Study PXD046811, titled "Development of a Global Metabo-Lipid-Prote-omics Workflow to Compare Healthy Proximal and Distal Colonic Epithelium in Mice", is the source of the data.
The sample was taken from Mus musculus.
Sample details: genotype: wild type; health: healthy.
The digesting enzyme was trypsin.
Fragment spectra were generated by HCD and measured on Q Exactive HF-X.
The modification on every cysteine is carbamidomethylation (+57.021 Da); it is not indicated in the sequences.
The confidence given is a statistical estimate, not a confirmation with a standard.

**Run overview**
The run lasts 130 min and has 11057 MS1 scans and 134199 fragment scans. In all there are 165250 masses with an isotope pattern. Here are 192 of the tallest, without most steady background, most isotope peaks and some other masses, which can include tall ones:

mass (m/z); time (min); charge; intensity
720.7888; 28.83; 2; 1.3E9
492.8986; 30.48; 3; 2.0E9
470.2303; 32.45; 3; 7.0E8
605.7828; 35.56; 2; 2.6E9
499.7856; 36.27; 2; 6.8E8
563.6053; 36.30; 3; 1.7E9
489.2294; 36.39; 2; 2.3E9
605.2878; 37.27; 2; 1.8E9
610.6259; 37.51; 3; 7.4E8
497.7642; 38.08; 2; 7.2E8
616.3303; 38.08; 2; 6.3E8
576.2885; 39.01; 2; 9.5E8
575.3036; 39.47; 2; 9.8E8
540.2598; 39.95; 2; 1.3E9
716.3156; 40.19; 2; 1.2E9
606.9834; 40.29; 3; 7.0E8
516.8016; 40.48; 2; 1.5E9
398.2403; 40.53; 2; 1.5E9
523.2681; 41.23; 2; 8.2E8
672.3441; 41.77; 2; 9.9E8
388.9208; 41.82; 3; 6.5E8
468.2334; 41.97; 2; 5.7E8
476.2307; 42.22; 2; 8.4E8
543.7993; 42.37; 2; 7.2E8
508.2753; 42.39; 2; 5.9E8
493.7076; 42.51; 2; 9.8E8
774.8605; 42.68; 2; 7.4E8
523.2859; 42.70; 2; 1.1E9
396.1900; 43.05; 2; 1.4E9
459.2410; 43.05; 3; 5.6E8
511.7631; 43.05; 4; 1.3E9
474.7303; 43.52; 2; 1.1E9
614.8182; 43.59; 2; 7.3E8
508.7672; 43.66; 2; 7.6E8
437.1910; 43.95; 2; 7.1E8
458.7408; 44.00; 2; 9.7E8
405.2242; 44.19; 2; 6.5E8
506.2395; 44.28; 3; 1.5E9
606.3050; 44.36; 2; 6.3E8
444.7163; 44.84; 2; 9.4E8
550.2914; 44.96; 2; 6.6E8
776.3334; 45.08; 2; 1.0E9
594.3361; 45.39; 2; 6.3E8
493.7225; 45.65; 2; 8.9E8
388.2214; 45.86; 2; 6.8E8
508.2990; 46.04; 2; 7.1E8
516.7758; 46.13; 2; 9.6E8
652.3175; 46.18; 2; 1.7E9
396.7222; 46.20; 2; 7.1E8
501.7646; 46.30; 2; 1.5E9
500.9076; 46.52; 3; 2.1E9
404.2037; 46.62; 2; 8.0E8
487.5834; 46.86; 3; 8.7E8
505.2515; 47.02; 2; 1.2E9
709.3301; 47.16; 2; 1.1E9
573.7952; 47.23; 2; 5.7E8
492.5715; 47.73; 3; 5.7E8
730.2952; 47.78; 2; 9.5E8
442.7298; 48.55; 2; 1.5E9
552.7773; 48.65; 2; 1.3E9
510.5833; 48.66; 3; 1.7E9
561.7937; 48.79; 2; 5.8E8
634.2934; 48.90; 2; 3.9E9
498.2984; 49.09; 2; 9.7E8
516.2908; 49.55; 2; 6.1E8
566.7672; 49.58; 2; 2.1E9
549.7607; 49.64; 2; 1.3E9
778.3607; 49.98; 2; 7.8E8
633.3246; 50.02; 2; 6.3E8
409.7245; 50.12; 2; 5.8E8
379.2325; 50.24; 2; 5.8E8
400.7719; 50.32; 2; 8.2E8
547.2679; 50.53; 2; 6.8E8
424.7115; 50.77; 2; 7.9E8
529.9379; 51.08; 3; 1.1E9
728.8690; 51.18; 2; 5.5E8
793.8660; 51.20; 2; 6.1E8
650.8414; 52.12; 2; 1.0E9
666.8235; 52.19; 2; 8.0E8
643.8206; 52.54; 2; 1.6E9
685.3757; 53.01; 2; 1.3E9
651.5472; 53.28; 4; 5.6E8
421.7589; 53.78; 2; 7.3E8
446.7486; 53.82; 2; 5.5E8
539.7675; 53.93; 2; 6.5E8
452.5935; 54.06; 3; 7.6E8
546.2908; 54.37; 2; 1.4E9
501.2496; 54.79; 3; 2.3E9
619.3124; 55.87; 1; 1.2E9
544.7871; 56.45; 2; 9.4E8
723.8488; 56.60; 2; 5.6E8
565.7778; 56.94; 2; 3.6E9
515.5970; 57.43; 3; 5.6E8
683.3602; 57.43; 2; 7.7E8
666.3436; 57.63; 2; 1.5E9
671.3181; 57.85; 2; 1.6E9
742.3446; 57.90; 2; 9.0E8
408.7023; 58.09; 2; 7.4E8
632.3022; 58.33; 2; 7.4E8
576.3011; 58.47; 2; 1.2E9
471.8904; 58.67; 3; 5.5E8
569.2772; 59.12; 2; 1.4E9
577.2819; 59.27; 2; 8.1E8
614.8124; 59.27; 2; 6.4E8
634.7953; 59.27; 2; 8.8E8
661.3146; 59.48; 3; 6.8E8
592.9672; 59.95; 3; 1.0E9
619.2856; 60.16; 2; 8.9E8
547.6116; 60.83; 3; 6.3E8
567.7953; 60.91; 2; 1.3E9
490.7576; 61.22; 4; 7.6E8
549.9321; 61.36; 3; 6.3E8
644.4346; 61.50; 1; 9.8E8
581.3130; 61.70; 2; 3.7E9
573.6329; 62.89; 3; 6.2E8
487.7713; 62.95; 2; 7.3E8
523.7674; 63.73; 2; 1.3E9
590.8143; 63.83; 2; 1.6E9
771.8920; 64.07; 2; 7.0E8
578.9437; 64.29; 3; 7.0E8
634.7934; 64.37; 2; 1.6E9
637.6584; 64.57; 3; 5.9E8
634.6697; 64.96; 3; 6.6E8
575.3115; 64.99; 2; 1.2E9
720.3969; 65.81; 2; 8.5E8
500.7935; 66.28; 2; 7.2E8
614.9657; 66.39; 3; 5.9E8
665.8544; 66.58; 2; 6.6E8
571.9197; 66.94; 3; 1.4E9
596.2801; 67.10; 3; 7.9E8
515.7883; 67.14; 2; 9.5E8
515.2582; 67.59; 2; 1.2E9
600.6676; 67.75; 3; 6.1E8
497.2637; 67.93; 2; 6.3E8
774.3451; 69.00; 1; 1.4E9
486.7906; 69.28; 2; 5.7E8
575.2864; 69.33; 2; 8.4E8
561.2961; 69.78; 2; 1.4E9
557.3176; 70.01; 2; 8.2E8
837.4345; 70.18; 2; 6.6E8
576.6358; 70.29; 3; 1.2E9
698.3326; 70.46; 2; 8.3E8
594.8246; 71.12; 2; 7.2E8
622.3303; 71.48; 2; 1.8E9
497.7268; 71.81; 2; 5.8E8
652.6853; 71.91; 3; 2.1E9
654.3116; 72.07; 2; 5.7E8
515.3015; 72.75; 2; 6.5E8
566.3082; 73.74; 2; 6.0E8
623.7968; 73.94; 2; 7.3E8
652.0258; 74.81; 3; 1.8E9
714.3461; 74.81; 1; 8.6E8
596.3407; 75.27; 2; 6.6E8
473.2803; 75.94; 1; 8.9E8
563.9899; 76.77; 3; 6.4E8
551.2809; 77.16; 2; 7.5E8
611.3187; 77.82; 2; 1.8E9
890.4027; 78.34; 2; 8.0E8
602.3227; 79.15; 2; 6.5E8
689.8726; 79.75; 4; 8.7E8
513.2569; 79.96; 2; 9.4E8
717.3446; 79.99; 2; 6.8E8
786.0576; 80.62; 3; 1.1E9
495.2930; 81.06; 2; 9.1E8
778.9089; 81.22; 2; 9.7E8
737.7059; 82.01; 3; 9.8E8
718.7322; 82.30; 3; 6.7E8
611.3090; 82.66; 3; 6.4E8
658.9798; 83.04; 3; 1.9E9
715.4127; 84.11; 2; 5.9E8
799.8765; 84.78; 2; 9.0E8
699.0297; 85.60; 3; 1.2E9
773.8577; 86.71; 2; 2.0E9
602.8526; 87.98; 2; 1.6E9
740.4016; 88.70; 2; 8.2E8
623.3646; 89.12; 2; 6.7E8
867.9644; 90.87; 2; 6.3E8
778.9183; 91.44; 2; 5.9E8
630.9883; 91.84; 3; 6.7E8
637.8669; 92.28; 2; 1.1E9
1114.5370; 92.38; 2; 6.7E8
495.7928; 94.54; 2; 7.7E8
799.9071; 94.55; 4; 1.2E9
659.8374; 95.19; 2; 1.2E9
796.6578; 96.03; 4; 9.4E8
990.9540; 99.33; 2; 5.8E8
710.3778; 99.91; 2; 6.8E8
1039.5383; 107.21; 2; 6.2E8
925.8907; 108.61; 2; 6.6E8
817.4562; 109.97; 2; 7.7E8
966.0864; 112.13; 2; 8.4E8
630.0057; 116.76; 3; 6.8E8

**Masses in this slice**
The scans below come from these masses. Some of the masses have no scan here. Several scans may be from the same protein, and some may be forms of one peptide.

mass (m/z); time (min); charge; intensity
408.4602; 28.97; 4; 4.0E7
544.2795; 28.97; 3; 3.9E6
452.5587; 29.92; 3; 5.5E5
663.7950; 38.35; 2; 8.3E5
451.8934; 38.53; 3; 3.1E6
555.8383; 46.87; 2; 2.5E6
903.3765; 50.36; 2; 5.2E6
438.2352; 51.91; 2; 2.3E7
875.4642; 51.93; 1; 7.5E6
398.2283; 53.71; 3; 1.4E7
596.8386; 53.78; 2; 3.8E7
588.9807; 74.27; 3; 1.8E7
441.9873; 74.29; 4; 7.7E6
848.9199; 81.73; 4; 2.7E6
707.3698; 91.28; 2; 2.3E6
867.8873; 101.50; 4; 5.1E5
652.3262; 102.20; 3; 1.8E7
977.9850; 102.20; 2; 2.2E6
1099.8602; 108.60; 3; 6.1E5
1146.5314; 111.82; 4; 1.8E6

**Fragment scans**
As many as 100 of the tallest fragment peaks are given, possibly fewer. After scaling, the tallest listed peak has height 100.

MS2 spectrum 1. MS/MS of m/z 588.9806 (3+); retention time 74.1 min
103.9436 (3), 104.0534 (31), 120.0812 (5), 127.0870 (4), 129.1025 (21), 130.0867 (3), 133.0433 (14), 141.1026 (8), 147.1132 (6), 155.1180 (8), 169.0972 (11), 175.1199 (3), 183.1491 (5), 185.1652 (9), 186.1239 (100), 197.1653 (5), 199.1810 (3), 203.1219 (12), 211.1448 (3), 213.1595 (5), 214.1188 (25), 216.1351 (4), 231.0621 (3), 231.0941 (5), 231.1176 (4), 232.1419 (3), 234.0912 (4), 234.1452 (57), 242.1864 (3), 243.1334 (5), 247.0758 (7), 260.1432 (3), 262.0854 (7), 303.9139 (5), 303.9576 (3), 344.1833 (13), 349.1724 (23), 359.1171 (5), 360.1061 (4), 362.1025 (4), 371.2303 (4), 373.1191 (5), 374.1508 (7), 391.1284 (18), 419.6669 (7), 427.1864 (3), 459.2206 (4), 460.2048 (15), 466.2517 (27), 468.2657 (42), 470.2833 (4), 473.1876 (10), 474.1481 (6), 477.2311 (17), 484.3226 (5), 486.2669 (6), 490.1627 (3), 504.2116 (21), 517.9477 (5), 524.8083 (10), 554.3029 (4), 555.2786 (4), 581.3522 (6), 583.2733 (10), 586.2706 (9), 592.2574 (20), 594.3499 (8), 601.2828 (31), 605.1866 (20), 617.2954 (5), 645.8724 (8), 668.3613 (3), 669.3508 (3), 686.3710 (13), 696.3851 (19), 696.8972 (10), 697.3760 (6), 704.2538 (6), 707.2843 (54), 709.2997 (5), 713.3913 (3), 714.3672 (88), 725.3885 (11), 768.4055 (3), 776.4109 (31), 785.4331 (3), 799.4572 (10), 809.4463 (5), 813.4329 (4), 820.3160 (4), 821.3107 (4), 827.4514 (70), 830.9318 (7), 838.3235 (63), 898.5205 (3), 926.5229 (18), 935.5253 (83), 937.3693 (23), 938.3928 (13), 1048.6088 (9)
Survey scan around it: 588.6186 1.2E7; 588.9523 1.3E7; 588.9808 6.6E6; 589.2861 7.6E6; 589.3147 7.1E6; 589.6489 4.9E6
Peak annotations: 175.1199 is y1 +R, 232.1419 is y2 +G, 466.2517 is y4 +PH, 594.3499 is y5 +K, 725.3885 is y6 +M, 935.5253 is y8 +PI, 468.2657 is y8++, 1048.6088 is y9 +L, 524.8083 is y9++, 581.3522 is y10++ +L, 645.8724 is y11++ +E, 776.4109 is y13++ +CT, 214.1188 is b2 +NV, 374.1508 is b3 +C, 186.1239 is a2, 344.1833 is internal TEL, 373.1191 is internal CTE-H2O, 391.1284 is internal CTE, 470.2833 is internal PIMK, 504.2116 is internal CTEL, 104.0534 is immonium M, 133.0433 is immonium C(cam)
Sequence: NVCTELLPIMKPHGR
Assignment confidence: 99%

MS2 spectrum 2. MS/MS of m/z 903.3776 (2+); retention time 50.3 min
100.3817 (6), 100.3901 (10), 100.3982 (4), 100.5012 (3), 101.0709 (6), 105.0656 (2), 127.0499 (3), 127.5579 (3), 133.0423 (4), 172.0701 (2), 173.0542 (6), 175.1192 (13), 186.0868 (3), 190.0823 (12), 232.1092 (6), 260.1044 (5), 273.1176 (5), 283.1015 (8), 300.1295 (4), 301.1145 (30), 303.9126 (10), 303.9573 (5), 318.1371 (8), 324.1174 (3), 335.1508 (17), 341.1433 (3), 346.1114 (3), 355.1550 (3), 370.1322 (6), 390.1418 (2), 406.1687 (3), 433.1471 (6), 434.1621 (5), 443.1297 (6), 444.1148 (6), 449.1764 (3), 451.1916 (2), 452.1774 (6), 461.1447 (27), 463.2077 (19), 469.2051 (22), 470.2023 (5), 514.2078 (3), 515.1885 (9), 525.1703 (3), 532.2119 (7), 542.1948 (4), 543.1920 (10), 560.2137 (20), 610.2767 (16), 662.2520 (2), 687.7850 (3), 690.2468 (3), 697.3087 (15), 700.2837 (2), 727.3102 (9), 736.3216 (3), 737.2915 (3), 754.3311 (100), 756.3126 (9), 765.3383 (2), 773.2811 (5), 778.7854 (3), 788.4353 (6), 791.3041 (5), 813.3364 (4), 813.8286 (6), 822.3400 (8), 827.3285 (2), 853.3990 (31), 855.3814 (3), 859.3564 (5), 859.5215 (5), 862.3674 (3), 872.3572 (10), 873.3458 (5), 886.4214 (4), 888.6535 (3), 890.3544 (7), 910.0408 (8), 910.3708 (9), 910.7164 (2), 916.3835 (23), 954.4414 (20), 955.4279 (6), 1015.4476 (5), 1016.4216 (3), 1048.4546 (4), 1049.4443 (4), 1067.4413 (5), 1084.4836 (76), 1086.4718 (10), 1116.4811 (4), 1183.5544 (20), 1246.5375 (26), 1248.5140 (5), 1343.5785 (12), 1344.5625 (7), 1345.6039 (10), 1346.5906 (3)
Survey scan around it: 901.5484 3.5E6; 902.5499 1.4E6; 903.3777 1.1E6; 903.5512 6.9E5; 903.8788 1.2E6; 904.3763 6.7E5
Peak annotations: no assignments
Sequence: unidentified

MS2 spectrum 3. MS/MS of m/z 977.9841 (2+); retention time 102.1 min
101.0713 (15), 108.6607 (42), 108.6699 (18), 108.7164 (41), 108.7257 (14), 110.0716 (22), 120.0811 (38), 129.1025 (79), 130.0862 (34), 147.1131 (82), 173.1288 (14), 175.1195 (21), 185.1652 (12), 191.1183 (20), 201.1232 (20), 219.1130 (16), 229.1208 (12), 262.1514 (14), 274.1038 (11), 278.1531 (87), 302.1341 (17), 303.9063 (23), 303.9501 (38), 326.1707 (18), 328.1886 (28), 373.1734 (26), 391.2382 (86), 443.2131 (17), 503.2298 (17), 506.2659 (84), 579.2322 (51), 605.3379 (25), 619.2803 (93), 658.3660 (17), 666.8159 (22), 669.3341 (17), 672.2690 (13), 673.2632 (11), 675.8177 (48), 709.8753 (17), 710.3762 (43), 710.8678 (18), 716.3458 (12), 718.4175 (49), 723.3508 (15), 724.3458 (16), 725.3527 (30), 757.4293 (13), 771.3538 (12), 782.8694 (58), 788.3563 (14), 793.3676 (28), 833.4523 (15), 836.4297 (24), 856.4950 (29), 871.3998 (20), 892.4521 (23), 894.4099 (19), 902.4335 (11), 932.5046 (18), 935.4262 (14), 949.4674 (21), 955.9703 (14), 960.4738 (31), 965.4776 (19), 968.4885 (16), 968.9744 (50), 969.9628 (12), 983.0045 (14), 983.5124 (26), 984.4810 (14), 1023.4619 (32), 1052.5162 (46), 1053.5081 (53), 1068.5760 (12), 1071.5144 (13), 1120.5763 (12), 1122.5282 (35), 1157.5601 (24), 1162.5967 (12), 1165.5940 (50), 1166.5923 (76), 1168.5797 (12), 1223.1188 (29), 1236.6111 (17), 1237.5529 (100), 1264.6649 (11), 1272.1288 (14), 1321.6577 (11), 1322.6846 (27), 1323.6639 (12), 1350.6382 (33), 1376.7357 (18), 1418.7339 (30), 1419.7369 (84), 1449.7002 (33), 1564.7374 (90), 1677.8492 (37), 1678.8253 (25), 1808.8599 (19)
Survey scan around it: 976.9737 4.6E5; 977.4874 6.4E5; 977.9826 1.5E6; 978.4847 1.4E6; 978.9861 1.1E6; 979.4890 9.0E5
Peak annotations: 147.1131 is y1 +K, 278.1531 is y2 +M, 391.2382 is y3 +L, 506.2659 is y4 +D, 605.3379 is y5 +V, 718.4175 is y6 +L, 833.4523 is y7 +D, 932.5046 is y8 +V, 1162.5967 is y10 +TE, 1376.7357 is y12 +TL, 579.2322 is b4, 793.3676 is b6 +TL, 894.4099 is b7 +T, 1023.4619 is b8 +E, 1122.5282 is b9 +V, 1237.5529 is b10 +D, 619.2803 is b10++, 1350.6382 is b11 +L, 675.8177 is b11++, 1449.7002 is b12 +V, 725.3527 is b12++, 1564.7374 is b13 +D, 782.8694 is b13++, 1808.8599 is b15 +LM, 129.1025 is y1-H2O, 130.0862 is y1-NH3, 503.2298 is b8-H2O++, 666.8159 is b11-H2O++, 716.3458 is b12-H2O++, 968.9744 is precursor-H2O++, 201.1232 is internal EV-CO, 229.1208 is internal EV, 328.1886 is internal VDL, 443.2131 is internal DLVD, 120.0811 is immonium F
Sequence: FRCDTLTEVDLVDLMK
Assignment confidence: 99%
Likely interfering peptide: AFSDNPGVLSELCSTLSR, 2+, precursor 976.97. Ions: 175.1195 is y1, 219.1130 is b2, 262.1514 is y2, 723.3508 is y6, 788.3563 is b8, 836.4297 is y7, 965.4776 is y8, 1165.5940 is y10, 1264.6649 is y11, 1418.7339 is y13

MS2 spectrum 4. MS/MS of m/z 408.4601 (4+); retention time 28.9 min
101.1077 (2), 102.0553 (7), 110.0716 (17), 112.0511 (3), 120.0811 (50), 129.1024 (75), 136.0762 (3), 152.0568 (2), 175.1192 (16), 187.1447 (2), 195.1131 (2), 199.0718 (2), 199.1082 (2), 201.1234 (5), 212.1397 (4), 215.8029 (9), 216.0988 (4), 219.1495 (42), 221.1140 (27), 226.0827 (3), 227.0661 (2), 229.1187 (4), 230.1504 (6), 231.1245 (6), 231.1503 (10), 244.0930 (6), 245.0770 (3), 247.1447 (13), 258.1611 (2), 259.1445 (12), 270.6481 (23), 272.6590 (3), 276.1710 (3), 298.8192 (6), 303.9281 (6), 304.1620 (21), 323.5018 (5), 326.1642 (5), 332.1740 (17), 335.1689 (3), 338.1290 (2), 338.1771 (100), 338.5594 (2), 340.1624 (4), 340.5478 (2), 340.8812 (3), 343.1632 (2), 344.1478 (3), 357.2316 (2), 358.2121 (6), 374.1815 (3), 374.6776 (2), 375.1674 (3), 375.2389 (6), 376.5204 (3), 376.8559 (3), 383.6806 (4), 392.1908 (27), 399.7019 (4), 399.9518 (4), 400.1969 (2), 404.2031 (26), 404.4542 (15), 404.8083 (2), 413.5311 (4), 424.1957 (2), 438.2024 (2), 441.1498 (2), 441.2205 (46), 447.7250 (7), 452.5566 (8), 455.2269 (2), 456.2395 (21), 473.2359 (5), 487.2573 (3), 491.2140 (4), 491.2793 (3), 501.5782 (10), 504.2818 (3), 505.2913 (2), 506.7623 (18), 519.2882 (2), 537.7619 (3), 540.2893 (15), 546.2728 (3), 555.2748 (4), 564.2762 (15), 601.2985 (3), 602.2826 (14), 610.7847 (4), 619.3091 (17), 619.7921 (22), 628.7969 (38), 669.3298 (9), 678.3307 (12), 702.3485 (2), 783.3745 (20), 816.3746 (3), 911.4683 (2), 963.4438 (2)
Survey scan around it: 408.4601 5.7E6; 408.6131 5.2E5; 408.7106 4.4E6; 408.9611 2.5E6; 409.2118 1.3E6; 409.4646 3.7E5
Peak annotations: 175.1192 is y1 +R, 304.1620 is y2 +E, 441.2205 is y3 +H, 221.1140 is y3++, 540.2893 is y4 +V, 270.6481 is y4++, 669.3298 is y5 +E, 335.1689 is y5++, 783.3745 is y6 +N, 392.1908 is y6++, 911.4683 is y7 +K, 456.2395 is y7++, 506.7623 is y8++ +T, 338.1771 is y8+++, 564.2762 is y9++ +D, 376.5204 is y9+++, 628.7969 is y10++ +E, 678.3307 is y11++ +V, 452.5566 is y11+++, 501.5782 is y12+++ +F, 276.1710 is b2 +KF, 375.2389 is b3 +V, 504.2818 is b4 +E, 619.3091 is b5 +D, 546.2728 is b9++, 424.1957 is y3-NH3, 326.1642 is y5-H2O++, 383.6806 is y6-NH3++, 447.7250 is y7-NH3++, 555.2748 is y9-H2O++, 619.7921 is y10-H2O++, 258.1611 is b2-H2O, 259.1445 is b2-NH3, 357.2316 is b3-H2O, 358.2121 is b3-NH3, 487.2573 is b4-NH3, 601.2985 is b5-H2O, 602.2826 is b5-NH3, 702.3485 is b6-H2O, 473.2359 is b8-NH3++, 537.7619 is b9-NH3++, 101.1077 is a1, 404.2031 is precursor-NH3++++, 201.1234 is internal VE-CO, 212.1397 is internal TK-H2O, 216.0988 is internal NE-CO, 219.1495 is internal FV-CO, 226.0827 is internal NE-H2O, 227.0661 is internal ED-H2O, 229.1187 is internal VE, 230.1504 is internal TK, 244.0930 is internal NE, 245.0770 is internal ED, 247.1447 is internal FV, 343.1632 is internal NEV, 344.1478 is internal VED, 491.2140 is internal FVED, 102.0553 is immonium E, 110.0716 is immonium H, 120.0811 is immonium F, 376.8559 is y9+++ M+1, 404.4542 is precursor-NH3++++ M+1
Sequence: KFVEDTKNEVHER
Assignment confidence: 99%

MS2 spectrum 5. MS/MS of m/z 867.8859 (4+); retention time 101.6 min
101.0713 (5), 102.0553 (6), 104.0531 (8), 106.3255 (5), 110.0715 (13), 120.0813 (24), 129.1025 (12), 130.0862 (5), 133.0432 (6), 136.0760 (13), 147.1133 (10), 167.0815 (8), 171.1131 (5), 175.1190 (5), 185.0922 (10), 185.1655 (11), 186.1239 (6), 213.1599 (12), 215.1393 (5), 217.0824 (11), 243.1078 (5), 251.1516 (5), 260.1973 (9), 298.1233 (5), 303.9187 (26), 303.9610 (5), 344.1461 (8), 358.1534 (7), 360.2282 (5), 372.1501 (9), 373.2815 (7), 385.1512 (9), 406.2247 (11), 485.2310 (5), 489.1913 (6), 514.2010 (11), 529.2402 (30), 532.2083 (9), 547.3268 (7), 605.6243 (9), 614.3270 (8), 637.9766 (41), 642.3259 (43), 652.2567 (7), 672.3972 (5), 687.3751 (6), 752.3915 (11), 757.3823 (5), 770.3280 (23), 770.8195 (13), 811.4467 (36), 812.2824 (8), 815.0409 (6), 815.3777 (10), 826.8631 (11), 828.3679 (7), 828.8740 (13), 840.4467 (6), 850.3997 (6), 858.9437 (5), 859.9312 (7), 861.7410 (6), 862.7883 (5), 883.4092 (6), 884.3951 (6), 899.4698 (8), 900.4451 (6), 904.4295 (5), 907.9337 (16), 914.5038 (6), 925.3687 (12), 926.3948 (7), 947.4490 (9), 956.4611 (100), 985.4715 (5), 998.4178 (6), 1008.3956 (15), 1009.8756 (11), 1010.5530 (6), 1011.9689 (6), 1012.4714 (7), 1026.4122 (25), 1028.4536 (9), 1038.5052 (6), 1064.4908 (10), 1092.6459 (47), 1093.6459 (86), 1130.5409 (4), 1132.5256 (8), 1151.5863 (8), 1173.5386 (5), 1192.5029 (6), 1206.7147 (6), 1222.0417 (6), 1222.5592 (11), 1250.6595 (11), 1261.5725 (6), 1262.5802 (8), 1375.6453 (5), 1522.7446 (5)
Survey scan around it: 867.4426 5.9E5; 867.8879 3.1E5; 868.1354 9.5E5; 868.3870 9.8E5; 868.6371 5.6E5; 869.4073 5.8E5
Peak annotations: 147.1133 is y1 +K, 260.1973 is y2 +L, 373.2815 is y3 +L, 907.9337 is y15++, 605.6243 is y15+++, 956.4611 is y16++ +P, 637.9766 is y16+++, 1064.4908 is y18++ +SE, 1173.5386 is y20++ +SM, 815.0409 is y21+++ +P, 358.1534 is b3 +GYH, 489.1913 is b4 +M, 652.2567 is b5 +Y, 812.2824 is b6 +C, 925.3687 is b7 +L, 1026.4122 is b8 +T, 129.1025 is y1-H2O, 130.0862 is y1-NH3, 850.3997 is y14-H2O++, 947.4490 is y16-H2O++, 1011.9689 is y17-H2O++, 1012.4714 is y17-NH3++, 1192.5029 is b10-H2O, 998.4178 is a8, 532.2083 is internal PSMSE, 102.0553 is immonium E, 104.0531 is immonium M, 110.0715 is immonium H, 133.0432 is immonium C(cam), 136.0760 is immonium Y, 815.3777 is y21+++ M+1
Sequence: GYHMYCLTPSMSEPPEGSWSCHLCLDLLK
Assignment confidence: 90%

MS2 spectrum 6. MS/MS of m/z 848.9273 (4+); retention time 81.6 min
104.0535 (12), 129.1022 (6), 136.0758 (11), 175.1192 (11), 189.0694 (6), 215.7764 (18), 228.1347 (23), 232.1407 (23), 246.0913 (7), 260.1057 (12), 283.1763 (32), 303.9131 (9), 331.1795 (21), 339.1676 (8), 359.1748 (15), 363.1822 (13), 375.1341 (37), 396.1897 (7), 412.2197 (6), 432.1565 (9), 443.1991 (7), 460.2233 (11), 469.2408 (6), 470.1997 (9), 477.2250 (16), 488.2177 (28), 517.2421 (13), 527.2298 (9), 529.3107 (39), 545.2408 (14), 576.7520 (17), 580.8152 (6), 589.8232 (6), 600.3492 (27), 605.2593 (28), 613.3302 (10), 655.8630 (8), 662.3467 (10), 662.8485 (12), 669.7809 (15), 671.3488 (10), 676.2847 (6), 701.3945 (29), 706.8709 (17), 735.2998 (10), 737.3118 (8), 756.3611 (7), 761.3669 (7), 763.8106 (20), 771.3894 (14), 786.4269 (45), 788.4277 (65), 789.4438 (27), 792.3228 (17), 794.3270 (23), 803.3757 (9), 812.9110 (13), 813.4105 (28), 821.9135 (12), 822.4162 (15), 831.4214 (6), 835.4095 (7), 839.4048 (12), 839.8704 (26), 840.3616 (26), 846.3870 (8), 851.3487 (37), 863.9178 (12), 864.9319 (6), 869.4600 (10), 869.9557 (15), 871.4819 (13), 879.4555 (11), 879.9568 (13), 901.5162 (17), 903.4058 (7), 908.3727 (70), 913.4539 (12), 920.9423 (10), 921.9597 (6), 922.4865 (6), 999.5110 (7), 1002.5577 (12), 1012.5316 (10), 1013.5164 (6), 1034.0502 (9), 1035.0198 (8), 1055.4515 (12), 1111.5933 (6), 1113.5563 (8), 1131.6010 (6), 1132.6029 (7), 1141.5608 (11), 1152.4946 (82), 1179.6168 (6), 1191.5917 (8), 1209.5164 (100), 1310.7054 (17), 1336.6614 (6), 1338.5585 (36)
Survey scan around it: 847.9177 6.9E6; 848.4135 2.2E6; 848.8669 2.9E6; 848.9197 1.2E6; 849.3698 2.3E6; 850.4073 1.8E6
Peak annotations: 175.1192 is y1 +R, 803.3757 is y7, 835.4095 is y14++, 863.9178 is y15++ +G, 920.9423 is y16++ +N, 1141.5608 is y21++, 761.3669 is y21+++, 913.4539 is b9, 1012.5316 is b10 +V, 1111.5933 is b11 +V, 613.3302 is b13++ +GG, 662.8485 is b14++ +V, 136.0758 is immonium Y
Sequence: YQGHVGASLVVGGVDLNGPQLYEVHPHGSYSR
Assignment confidence: 90%

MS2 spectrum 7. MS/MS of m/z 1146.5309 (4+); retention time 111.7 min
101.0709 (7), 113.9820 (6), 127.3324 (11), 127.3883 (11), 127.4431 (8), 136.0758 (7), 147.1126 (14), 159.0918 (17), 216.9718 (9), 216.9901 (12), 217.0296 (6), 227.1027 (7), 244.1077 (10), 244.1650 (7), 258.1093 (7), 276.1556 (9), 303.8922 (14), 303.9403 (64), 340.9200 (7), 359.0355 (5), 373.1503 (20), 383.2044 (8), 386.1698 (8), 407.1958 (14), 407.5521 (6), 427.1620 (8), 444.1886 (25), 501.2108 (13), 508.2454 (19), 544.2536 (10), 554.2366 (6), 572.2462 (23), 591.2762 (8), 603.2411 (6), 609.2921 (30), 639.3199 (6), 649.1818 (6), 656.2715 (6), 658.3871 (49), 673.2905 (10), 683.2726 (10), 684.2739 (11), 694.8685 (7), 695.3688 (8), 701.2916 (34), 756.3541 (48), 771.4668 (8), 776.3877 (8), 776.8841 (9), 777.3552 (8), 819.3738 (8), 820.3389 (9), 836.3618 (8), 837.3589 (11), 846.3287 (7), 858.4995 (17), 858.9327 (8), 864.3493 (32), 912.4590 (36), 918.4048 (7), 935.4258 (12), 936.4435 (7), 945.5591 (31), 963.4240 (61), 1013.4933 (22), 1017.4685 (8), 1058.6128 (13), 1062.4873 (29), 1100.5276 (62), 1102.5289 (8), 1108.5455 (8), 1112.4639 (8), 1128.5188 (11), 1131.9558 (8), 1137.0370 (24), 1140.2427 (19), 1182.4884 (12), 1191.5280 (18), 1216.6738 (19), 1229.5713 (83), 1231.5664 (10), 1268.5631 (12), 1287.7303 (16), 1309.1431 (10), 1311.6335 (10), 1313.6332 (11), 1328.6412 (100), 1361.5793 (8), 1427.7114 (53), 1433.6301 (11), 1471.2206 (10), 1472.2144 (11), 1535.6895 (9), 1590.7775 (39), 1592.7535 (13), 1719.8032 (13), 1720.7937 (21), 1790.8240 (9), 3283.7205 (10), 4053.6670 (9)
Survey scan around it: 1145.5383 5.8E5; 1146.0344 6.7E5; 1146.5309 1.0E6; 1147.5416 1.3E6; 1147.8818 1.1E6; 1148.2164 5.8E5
Peak annotations: no assignments
Sequence: unknown
A peptide near this m/z would explain some peaks: WGEAGAEYVVESTGVFTTMEK, 2+, precursor 1146.03. Ions: 147.1126 is y1, 244.1077 is b2, 276.1556 is y2, 373.1503 is b3, 407.1958 is y3, 444.1886 is b4, 501.2108 is b5, 508.2454 is y4, 572.2462 is b6, 609.2921 is y5, 701.2916 is b7, 756.3541 is y6, 864.3493 is b8, 963.4240 is b9, 1013.4933 is y9, 1062.4873 is b10, 1100.5276 is y10, 1191.5280 is b11, 1229.5713 is y11, 1328.6412 is y12, 1427.7114 is y13, 1590.7775 is y14

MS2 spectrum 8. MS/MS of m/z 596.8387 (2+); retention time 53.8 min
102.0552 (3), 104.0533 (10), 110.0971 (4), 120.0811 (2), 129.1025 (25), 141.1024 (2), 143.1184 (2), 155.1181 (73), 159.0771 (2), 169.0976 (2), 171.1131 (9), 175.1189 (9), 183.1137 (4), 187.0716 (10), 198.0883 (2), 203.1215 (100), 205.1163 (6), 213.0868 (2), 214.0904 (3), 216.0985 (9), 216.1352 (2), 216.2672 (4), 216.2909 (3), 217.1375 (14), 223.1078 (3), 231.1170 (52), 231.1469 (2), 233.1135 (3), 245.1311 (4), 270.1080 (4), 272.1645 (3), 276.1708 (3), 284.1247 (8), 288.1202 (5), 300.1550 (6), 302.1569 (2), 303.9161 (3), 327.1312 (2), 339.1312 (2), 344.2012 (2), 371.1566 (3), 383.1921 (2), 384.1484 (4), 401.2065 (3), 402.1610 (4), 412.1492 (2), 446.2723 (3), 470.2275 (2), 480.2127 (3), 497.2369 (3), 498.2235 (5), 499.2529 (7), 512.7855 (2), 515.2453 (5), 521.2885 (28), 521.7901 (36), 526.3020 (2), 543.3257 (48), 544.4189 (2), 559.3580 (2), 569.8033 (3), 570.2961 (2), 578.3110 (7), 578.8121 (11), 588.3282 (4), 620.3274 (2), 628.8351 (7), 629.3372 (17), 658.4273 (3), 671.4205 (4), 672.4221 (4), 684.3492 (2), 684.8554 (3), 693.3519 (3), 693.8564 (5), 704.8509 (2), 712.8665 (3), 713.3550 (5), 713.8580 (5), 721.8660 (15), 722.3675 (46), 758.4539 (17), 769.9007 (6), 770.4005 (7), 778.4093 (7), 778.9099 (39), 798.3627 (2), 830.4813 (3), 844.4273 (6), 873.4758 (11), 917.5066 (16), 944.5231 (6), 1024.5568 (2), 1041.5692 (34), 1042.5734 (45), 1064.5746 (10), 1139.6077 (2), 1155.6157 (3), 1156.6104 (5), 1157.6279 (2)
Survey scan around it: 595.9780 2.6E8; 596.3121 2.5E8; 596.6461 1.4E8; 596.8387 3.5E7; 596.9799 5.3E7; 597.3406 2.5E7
Peak annotations: 175.1189 is y1 +R, 559.3580 is y5, 658.4273 is y6 +V, 830.4813 is y8 +GD, 917.5066 is y9 +S, 1064.5746 is y10 +F, 276.1708 is b2 +KF, 588.3282 is precursor-NH3++, 120.0811 is immonium F
Sequence: KFSGDVVLTAR
Assignment confidence: 90%
Likely interfering peptide: VMLGETNPADSKPGTIR, 3+, precursor 595.98. Ions: 231.1170 is b2, 344.2012 is b3, 446.2723 is y4, 543.3257 is y5, 671.4205 is y6, 758.4539 is y7, 873.4758 is y8, 944.5231 is y9, 1041.5692 is y10, 1155.6157 is y11

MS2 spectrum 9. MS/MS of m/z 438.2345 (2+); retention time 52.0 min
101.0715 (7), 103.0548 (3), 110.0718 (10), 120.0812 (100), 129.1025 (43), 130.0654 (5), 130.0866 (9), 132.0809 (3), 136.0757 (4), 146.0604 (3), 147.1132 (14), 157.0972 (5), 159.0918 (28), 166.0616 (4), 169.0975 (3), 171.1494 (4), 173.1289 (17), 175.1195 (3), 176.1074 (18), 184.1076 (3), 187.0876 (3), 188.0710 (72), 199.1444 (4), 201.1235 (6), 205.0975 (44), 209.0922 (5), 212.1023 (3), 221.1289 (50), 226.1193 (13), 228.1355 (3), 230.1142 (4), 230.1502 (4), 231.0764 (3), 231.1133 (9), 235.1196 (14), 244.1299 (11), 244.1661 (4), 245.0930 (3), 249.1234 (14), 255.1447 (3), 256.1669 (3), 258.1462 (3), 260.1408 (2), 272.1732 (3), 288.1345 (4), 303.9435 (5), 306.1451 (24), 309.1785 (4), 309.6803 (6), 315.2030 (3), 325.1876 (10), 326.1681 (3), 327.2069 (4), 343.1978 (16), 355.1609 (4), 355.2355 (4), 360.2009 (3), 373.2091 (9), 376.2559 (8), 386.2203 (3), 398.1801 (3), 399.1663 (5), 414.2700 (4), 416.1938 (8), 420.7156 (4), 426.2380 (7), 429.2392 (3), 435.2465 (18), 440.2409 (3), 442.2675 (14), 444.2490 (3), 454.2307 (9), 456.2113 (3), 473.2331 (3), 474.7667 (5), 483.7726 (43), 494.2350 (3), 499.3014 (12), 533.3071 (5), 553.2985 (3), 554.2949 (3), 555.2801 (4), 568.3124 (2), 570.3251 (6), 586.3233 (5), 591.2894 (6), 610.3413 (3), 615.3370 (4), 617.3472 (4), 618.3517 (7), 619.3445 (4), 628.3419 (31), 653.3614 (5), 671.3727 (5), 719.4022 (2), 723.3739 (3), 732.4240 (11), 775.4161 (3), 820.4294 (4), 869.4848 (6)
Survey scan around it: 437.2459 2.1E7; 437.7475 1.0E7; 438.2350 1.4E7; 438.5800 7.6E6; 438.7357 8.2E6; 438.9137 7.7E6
Peak annotations: 205.0975 is y1 +W, 306.1451 is y2 +T, 244.1299 is b2 +DK, 343.1978 is b3 +V, 442.2675 is b4 +V, 570.3251 is b5 +Q, 671.3727 is b6 +T, 187.0876 is y1-H2O, 288.1345 is y2-H2O, 416.1938 is y3-H2O, 226.1193 is b2-H2O, 325.1876 is b3-H2O, 326.1681 is b3-NH3, 553.2985 is b5-NH3, 653.3614 is b6-H2O, 315.2030 is a3, 414.2700 is a4, 101.0715 is immonium Q, 159.0918 is immonium W
Sequence: DKVVQTW
Assignment confidence: 99%

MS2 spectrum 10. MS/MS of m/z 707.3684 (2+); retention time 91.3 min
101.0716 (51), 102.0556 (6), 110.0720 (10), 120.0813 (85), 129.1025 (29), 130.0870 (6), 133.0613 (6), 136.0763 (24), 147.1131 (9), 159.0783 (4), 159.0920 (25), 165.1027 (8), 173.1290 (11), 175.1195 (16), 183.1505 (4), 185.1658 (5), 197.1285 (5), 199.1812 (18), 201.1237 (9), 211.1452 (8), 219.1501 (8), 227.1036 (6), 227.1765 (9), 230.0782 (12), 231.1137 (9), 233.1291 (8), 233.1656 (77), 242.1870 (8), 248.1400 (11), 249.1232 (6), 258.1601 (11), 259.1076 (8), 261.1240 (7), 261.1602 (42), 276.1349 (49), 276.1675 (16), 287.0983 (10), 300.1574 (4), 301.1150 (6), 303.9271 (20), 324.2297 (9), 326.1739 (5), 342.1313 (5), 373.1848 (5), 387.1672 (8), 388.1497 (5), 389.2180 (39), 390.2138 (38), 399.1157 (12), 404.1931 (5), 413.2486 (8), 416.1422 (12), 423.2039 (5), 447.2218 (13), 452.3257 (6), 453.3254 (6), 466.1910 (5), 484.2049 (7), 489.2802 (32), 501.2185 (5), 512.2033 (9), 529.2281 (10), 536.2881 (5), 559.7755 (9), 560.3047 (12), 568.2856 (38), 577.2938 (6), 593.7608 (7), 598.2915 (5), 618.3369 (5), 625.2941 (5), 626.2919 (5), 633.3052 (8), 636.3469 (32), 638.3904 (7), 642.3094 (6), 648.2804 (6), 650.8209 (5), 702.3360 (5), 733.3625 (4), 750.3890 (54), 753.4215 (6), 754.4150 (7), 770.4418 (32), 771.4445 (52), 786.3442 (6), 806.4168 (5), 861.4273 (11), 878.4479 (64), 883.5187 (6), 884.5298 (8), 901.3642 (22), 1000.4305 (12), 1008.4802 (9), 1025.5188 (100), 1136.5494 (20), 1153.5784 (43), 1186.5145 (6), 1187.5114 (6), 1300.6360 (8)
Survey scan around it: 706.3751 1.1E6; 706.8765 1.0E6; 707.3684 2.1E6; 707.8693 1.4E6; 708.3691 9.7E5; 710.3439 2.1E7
Peak annotations: 175.1195 is y1 +R, 276.1675 is y2 +T, 390.2138 is y3 +N, 489.2802 is y4 +V, 636.3469 is y5 +F, 750.3890 is y6 +N, 878.4479 is y7 +Q, 1025.5188 is y8 +F, 1153.5784 is y9 +Q, 577.2938 is y9++, 1300.6360 is y10 +F, 650.8209 is y10++, 261.1602 is b2 +IF, 389.2180 is b3 +Q, 536.2881 is b4 +F, 258.1601 is y2-H2O, 373.1848 is y3-NH3, 618.3369 is y5-H2O, 733.3625 is y6-NH3, 861.4273 is y7-NH3, 1008.4802 is y8-NH3, 1136.5494 is y9-NH3, 568.2856 is y9-H2O++, 642.3094 is y10-NH3++, 233.1656 is a2, 248.1400 is internal FQ-CO, 276.1349 is internal FQ, 404.1931 is internal QFQ, 423.2039 is internal FQF, 101.0716 is immonium Q, 120.0813 is immonium F
Sequence: IFQFQNFVNTR
Assignment confidence: 99%

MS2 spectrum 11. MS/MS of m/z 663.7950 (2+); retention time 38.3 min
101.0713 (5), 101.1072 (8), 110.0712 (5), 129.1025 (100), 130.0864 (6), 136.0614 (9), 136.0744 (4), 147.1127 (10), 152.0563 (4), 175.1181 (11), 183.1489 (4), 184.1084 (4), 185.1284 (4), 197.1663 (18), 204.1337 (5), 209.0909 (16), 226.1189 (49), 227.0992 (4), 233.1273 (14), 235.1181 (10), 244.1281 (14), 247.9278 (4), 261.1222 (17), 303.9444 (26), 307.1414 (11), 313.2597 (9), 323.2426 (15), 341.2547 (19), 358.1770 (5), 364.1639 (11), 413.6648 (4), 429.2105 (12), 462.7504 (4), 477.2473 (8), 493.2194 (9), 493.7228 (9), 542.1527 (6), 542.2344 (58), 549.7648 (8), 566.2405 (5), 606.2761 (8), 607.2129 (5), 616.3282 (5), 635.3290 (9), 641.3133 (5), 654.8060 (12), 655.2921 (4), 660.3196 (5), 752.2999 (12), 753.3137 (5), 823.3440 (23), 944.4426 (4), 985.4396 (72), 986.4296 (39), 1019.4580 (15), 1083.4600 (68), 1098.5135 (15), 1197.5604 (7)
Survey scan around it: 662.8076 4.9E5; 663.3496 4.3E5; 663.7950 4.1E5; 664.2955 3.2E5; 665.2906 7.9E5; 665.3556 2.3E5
Peak annotations: 147.1127 is y1 +K, 204.1337 is y2 +G, 364.1639 is y3 +C, 477.2473 is y4 +I, 752.2999 is y6 +CD, 823.3440 is y7 +A, 1083.4600 is y9 +PY, 542.2344 is y9++, 606.2761 is y10++ +K, 244.1281 is b2 +DK, 129.1025 is y1-H2O, 130.0864 is y1-NH3, 226.1189 is b2-H2O, 227.0992 is b2-NH3, 607.2129 is internal PYACD, 101.1072 is immonium K, 136.0744 is immonium Y
Sequence: DKPYACDICGK
Assignment confidence: 99%

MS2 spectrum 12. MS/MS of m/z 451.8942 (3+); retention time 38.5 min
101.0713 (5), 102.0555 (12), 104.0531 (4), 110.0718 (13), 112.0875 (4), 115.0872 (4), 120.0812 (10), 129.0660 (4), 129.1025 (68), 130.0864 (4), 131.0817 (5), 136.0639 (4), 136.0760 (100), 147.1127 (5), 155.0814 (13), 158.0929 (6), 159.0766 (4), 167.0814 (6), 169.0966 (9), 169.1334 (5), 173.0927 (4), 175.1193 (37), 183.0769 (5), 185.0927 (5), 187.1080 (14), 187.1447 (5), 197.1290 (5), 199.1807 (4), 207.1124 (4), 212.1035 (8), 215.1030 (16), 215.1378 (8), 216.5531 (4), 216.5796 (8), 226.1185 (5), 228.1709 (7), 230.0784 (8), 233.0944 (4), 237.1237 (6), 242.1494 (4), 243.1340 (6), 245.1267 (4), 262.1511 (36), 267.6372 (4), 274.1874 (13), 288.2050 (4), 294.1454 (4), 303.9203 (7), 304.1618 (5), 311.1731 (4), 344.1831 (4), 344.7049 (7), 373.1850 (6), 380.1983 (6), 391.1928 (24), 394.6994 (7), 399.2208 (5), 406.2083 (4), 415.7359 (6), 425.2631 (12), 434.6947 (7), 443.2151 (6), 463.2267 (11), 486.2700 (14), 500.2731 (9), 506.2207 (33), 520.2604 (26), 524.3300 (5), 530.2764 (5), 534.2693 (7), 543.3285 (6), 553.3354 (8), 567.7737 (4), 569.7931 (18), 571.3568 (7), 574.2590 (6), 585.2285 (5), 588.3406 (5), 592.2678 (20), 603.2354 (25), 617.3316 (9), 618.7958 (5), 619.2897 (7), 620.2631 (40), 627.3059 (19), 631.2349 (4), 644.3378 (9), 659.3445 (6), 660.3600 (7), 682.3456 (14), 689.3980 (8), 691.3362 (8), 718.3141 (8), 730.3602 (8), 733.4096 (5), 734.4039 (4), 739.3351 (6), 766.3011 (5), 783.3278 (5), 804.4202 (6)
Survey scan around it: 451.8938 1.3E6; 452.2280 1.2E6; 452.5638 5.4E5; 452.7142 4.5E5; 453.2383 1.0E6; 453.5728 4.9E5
Peak annotations: 175.1193 is y1 +R, 262.1511 is y2 +S, 391.1928 is y3 +E, 506.2207 is y4 +D, 620.2631 is y5 +N, 783.3278 is y6 +Y, 228.1709 is b2 +VK, 734.4039 is b6, 158.0929 is y1-NH3, 245.1267 is y2-NH3, 373.1850 is y3-H2O, 603.2354 is y5-NH3, 766.3011 is y6-NH3, 618.7958 is y10-H2O++, 619.2897 is y10-NH3++, 553.3354 is b5-H2O, 344.1831 is internal LET, 102.0555 is immonium E, 112.0875 is immonium R-NH3, 136.0760 is immonium Y
Sequence: VKLETYNDESR
Assignment confidence: 98%

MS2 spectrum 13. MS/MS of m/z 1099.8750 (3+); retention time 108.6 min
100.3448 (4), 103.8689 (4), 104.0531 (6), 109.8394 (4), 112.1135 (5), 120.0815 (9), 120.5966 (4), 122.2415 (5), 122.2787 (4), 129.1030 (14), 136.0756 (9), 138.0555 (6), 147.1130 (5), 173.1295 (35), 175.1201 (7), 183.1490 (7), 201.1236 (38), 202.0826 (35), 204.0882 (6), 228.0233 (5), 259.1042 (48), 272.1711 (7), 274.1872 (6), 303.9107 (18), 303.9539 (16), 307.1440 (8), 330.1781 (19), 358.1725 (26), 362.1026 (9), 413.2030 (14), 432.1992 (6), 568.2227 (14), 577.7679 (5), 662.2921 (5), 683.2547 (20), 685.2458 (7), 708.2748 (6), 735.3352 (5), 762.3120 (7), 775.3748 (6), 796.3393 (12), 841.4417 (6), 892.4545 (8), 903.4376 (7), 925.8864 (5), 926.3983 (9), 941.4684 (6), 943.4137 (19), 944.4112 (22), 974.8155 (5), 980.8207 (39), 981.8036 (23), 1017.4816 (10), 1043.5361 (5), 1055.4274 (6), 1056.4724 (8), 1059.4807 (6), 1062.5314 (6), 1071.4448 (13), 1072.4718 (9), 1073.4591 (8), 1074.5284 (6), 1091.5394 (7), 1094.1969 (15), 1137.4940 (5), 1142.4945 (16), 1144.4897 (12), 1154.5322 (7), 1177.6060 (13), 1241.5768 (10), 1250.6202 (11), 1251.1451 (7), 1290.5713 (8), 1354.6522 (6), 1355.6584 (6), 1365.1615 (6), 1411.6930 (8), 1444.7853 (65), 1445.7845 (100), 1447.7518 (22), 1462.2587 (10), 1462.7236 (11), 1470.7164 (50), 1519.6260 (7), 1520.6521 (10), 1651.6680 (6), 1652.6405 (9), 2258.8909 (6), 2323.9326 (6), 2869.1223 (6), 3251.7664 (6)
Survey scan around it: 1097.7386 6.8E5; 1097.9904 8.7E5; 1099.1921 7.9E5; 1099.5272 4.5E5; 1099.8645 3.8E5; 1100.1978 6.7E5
Peak annotations: 175.1201 is y1 +R, 272.1711 is y2 +P, 432.1992 is y3 +C, 662.2921 is y5 +TE, 775.3748 is y6 +L, 903.4376 is y7 +Q, 1017.4816 is y8 +N, 1154.5322 is y9 +H, 577.7679 is y9++, 1241.5768 is y10 +S, 1354.6522 is y11 +L, 735.3352 is y12++ +D, 941.4684 is y16++, 1250.6202 is y21++, 1470.7164 is y25++, 202.0826 is b2 +NS, 259.1042 is b3 +G, 358.1725 is b4 +V, 1137.4940 is y9-NH3, 1355.6584 is y23-H2O++, 330.1781 is a4, 1094.1969 is precursor-NH3+++, 120.0815 is immonium F
Sequence: NSGVPDDIFKLDDLSVLDLSHNQLTECPR
Assignment confidence: 99%

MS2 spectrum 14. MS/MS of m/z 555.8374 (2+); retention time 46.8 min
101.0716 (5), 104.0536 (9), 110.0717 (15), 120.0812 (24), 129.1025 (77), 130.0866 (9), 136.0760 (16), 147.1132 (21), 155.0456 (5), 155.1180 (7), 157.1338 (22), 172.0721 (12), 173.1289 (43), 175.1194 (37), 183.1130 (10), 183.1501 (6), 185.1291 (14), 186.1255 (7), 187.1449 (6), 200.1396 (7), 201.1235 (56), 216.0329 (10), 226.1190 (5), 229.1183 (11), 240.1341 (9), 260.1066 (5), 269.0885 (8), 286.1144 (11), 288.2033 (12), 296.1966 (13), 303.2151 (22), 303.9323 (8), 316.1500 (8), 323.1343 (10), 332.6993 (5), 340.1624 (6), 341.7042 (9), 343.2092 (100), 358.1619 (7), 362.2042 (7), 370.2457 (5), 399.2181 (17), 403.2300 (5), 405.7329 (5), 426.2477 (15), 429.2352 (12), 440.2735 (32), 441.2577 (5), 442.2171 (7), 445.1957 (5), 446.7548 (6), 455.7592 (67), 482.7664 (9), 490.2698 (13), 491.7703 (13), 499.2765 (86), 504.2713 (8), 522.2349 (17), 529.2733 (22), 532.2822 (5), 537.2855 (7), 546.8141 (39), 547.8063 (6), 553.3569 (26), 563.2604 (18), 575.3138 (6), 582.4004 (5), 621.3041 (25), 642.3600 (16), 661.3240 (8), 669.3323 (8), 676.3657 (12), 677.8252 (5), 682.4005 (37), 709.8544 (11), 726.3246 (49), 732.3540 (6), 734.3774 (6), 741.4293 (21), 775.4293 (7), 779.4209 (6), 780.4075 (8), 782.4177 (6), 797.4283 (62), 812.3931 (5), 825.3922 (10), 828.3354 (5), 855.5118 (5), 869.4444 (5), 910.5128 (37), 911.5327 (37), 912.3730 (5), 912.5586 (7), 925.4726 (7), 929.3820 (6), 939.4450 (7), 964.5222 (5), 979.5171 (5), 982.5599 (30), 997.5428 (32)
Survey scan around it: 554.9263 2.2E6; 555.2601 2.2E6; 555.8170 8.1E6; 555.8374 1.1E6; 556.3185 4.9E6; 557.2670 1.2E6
Peak annotations: 175.1194 is y1 +R, 529.2733 is y4 +PQE, 642.3600 is y5 +I, 741.4293 is y6 +V, 911.5327 is y8 +GL, 200.1396 is b2 +KA, 370.2457 is b4 +GL, 582.4004 is b6 +VI, 183.1130 is b2-NH3, 240.1341 is b3-NH3, 101.0716 is immonium Q
Sequence: KAGLVIPQER
Assignment confidence: 90%
Likely interfering peptide: LSLDELHRK, 2+, precursor 555.82. Ions: 147.1132 is y1, 201.1235 is b2, 303.2151 is y2, 429.2352 is b4, 440.2735 is y3, 553.3569 is y4, 682.4005 is y5, 797.4283 is y6, 910.5128 is y7, 964.5222 is b8, 997.5428 is y8

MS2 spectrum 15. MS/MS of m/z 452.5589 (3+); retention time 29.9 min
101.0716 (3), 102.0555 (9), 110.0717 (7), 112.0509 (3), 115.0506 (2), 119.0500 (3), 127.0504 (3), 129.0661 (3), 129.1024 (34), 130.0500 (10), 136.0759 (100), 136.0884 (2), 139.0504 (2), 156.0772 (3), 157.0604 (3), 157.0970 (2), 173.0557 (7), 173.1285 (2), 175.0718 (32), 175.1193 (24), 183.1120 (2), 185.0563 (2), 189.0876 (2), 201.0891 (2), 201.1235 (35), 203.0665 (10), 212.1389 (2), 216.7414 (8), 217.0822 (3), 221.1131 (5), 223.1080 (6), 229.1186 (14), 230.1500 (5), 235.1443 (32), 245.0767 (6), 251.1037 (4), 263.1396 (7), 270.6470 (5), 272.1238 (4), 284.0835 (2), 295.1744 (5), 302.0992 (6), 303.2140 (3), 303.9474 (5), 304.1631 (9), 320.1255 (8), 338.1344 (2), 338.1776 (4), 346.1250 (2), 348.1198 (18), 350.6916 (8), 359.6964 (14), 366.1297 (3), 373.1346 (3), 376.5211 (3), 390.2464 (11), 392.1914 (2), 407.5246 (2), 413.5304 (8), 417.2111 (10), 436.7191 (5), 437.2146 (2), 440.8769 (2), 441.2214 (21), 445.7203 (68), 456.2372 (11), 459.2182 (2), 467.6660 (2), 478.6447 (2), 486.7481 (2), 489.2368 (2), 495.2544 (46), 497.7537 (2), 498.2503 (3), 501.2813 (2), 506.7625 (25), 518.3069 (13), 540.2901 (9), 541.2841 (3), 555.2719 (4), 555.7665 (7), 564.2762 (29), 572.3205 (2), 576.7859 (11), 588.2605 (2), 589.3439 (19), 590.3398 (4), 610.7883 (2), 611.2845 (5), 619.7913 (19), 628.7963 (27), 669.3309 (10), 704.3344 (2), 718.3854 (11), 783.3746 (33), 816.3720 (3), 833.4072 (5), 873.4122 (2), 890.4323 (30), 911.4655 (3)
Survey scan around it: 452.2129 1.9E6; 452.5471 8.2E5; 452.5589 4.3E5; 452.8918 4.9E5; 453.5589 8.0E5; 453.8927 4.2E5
Compared with scan 4, this peptide measures about 275.16 Da lighter. The peaks in common include that scan's y6++, y7, y7++, y8++, y8+++, y9++, y9+++ and y10++. Shifted by that mass: scan 4's b4 to 229.1186 (b2 here).
Peak annotations: 175.1193 is y1 +R, 304.1631 is y2 +E, 441.2214 is y3 +H, 221.1131 is y3++, 540.2901 is y4 +V, 270.6470 is y4++, 669.3309 is y5 +E, 783.3746 is y6 +N, 392.1914 is y6++, 911.4655 is y7 +K, 456.2372 is y7++, 506.7625 is y8++ +T, 338.1776 is y8+++, 564.2762 is y9++ +D, 376.5211 is y9+++, 628.7963 is y10++ +E, 229.1186 is b2 +VE, 816.3720 is b7, 497.7537 is y8-H2O++, 498.2503 is y8-NH3++, 555.7665 is y9-NH3++, 619.7913 is y10-H2O++, 555.2719 is b5-H2O, 201.1235 is a2, 346.1250 is internal EDT, 459.2182 is internal DTKN, 102.0555 is immonium E, 110.0717 is immonium H
Sequence: VEDTKNEVHER
Assignment confidence: 99%

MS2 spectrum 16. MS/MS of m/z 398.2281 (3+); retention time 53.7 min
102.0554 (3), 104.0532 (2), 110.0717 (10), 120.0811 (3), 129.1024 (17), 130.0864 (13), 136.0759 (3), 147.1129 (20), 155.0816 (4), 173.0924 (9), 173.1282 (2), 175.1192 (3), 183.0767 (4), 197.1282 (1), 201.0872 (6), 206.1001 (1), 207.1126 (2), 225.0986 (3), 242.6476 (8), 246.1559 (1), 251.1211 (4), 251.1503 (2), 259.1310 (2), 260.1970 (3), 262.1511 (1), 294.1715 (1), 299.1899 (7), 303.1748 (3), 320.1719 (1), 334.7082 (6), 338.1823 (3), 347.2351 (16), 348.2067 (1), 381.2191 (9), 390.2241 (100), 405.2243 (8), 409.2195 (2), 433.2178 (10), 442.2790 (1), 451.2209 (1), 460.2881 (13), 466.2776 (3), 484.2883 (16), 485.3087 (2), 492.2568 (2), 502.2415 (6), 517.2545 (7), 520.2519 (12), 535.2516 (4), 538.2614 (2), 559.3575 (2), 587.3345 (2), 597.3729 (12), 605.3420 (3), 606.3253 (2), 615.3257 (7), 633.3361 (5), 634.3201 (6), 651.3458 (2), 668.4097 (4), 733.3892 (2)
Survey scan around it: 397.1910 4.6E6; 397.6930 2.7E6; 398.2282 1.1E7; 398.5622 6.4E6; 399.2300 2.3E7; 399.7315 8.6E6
Peak annotations: 175.1192 is y1 +R, 246.1559 is y2 +A, 460.2881 is y4 +LT, 559.3575 is y5 +V, 535.2516 is b5, 634.3201 is b6 +V, 733.3892 is b7 +V, 442.2790 is y4-H2O, 606.3253 is a6, 120.0811 is immonium F
Sequence: KFSGDVVLTAR
Assignment confidence: 90%

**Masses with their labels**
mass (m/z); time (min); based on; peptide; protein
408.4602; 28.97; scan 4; KFVEDTKNEVHER; Cbr3
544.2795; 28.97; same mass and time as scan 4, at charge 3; KFVEDTKNEVHER; Cbr3
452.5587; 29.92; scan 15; VEDTKNEVHER; Cbr3
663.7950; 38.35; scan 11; DKPYACDICGK; Dpf2
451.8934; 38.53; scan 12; VKLETYNDESR; Rpa1
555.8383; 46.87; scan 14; KAGLVIPQER; Mrpl45
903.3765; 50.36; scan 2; unknown; -
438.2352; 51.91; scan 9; DKVVQTW; Cbr3
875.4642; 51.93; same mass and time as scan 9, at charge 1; DKVVQTW; Cbr3
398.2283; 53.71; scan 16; KFSGDVVLTAR; Cbr3
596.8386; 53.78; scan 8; KFSGDVVLTAR; Cbr3
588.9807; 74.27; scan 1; NVCTELLPIMKPHGR; Cbr3
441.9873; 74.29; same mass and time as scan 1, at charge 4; NVCTELLPIMKPHGR; Cbr3
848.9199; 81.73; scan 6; YQGHVGASLVVGGVDLNGPQLYEVHPHGSYSR; Psmb10
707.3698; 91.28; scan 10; IFQFQNFVNTR; Tsr1
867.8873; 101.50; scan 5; GYHMYCLTPSMSEPPEGSWSCHLCLDLLK; Dpf2
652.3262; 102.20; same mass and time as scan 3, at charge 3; FRCDTLTEVDLVDLMK; Cbr3
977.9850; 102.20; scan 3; FRCDTLTEVDLVDLMK; Cbr3
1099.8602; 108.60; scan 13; NSGVPDDIFKLDDLSVLDLSHNQLTECPR; Flii
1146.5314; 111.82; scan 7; unknown; -

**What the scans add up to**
- Scans 1, 3, 4, 8, 9, 15 and 16: 6 peptides of Carbonyl reductase [NADPH] 3 (Cbr3, Q8K354). These scans cover residues 28-38, 120-134, 158-186 and 271-277 of its 277 residues.
- Scans 5 and 11: 2 peptides of Zinc finger protein ubi-d4 (Dpf2, Q61103). These scans cover residues 206-216 and 351-379 of its 391 residues.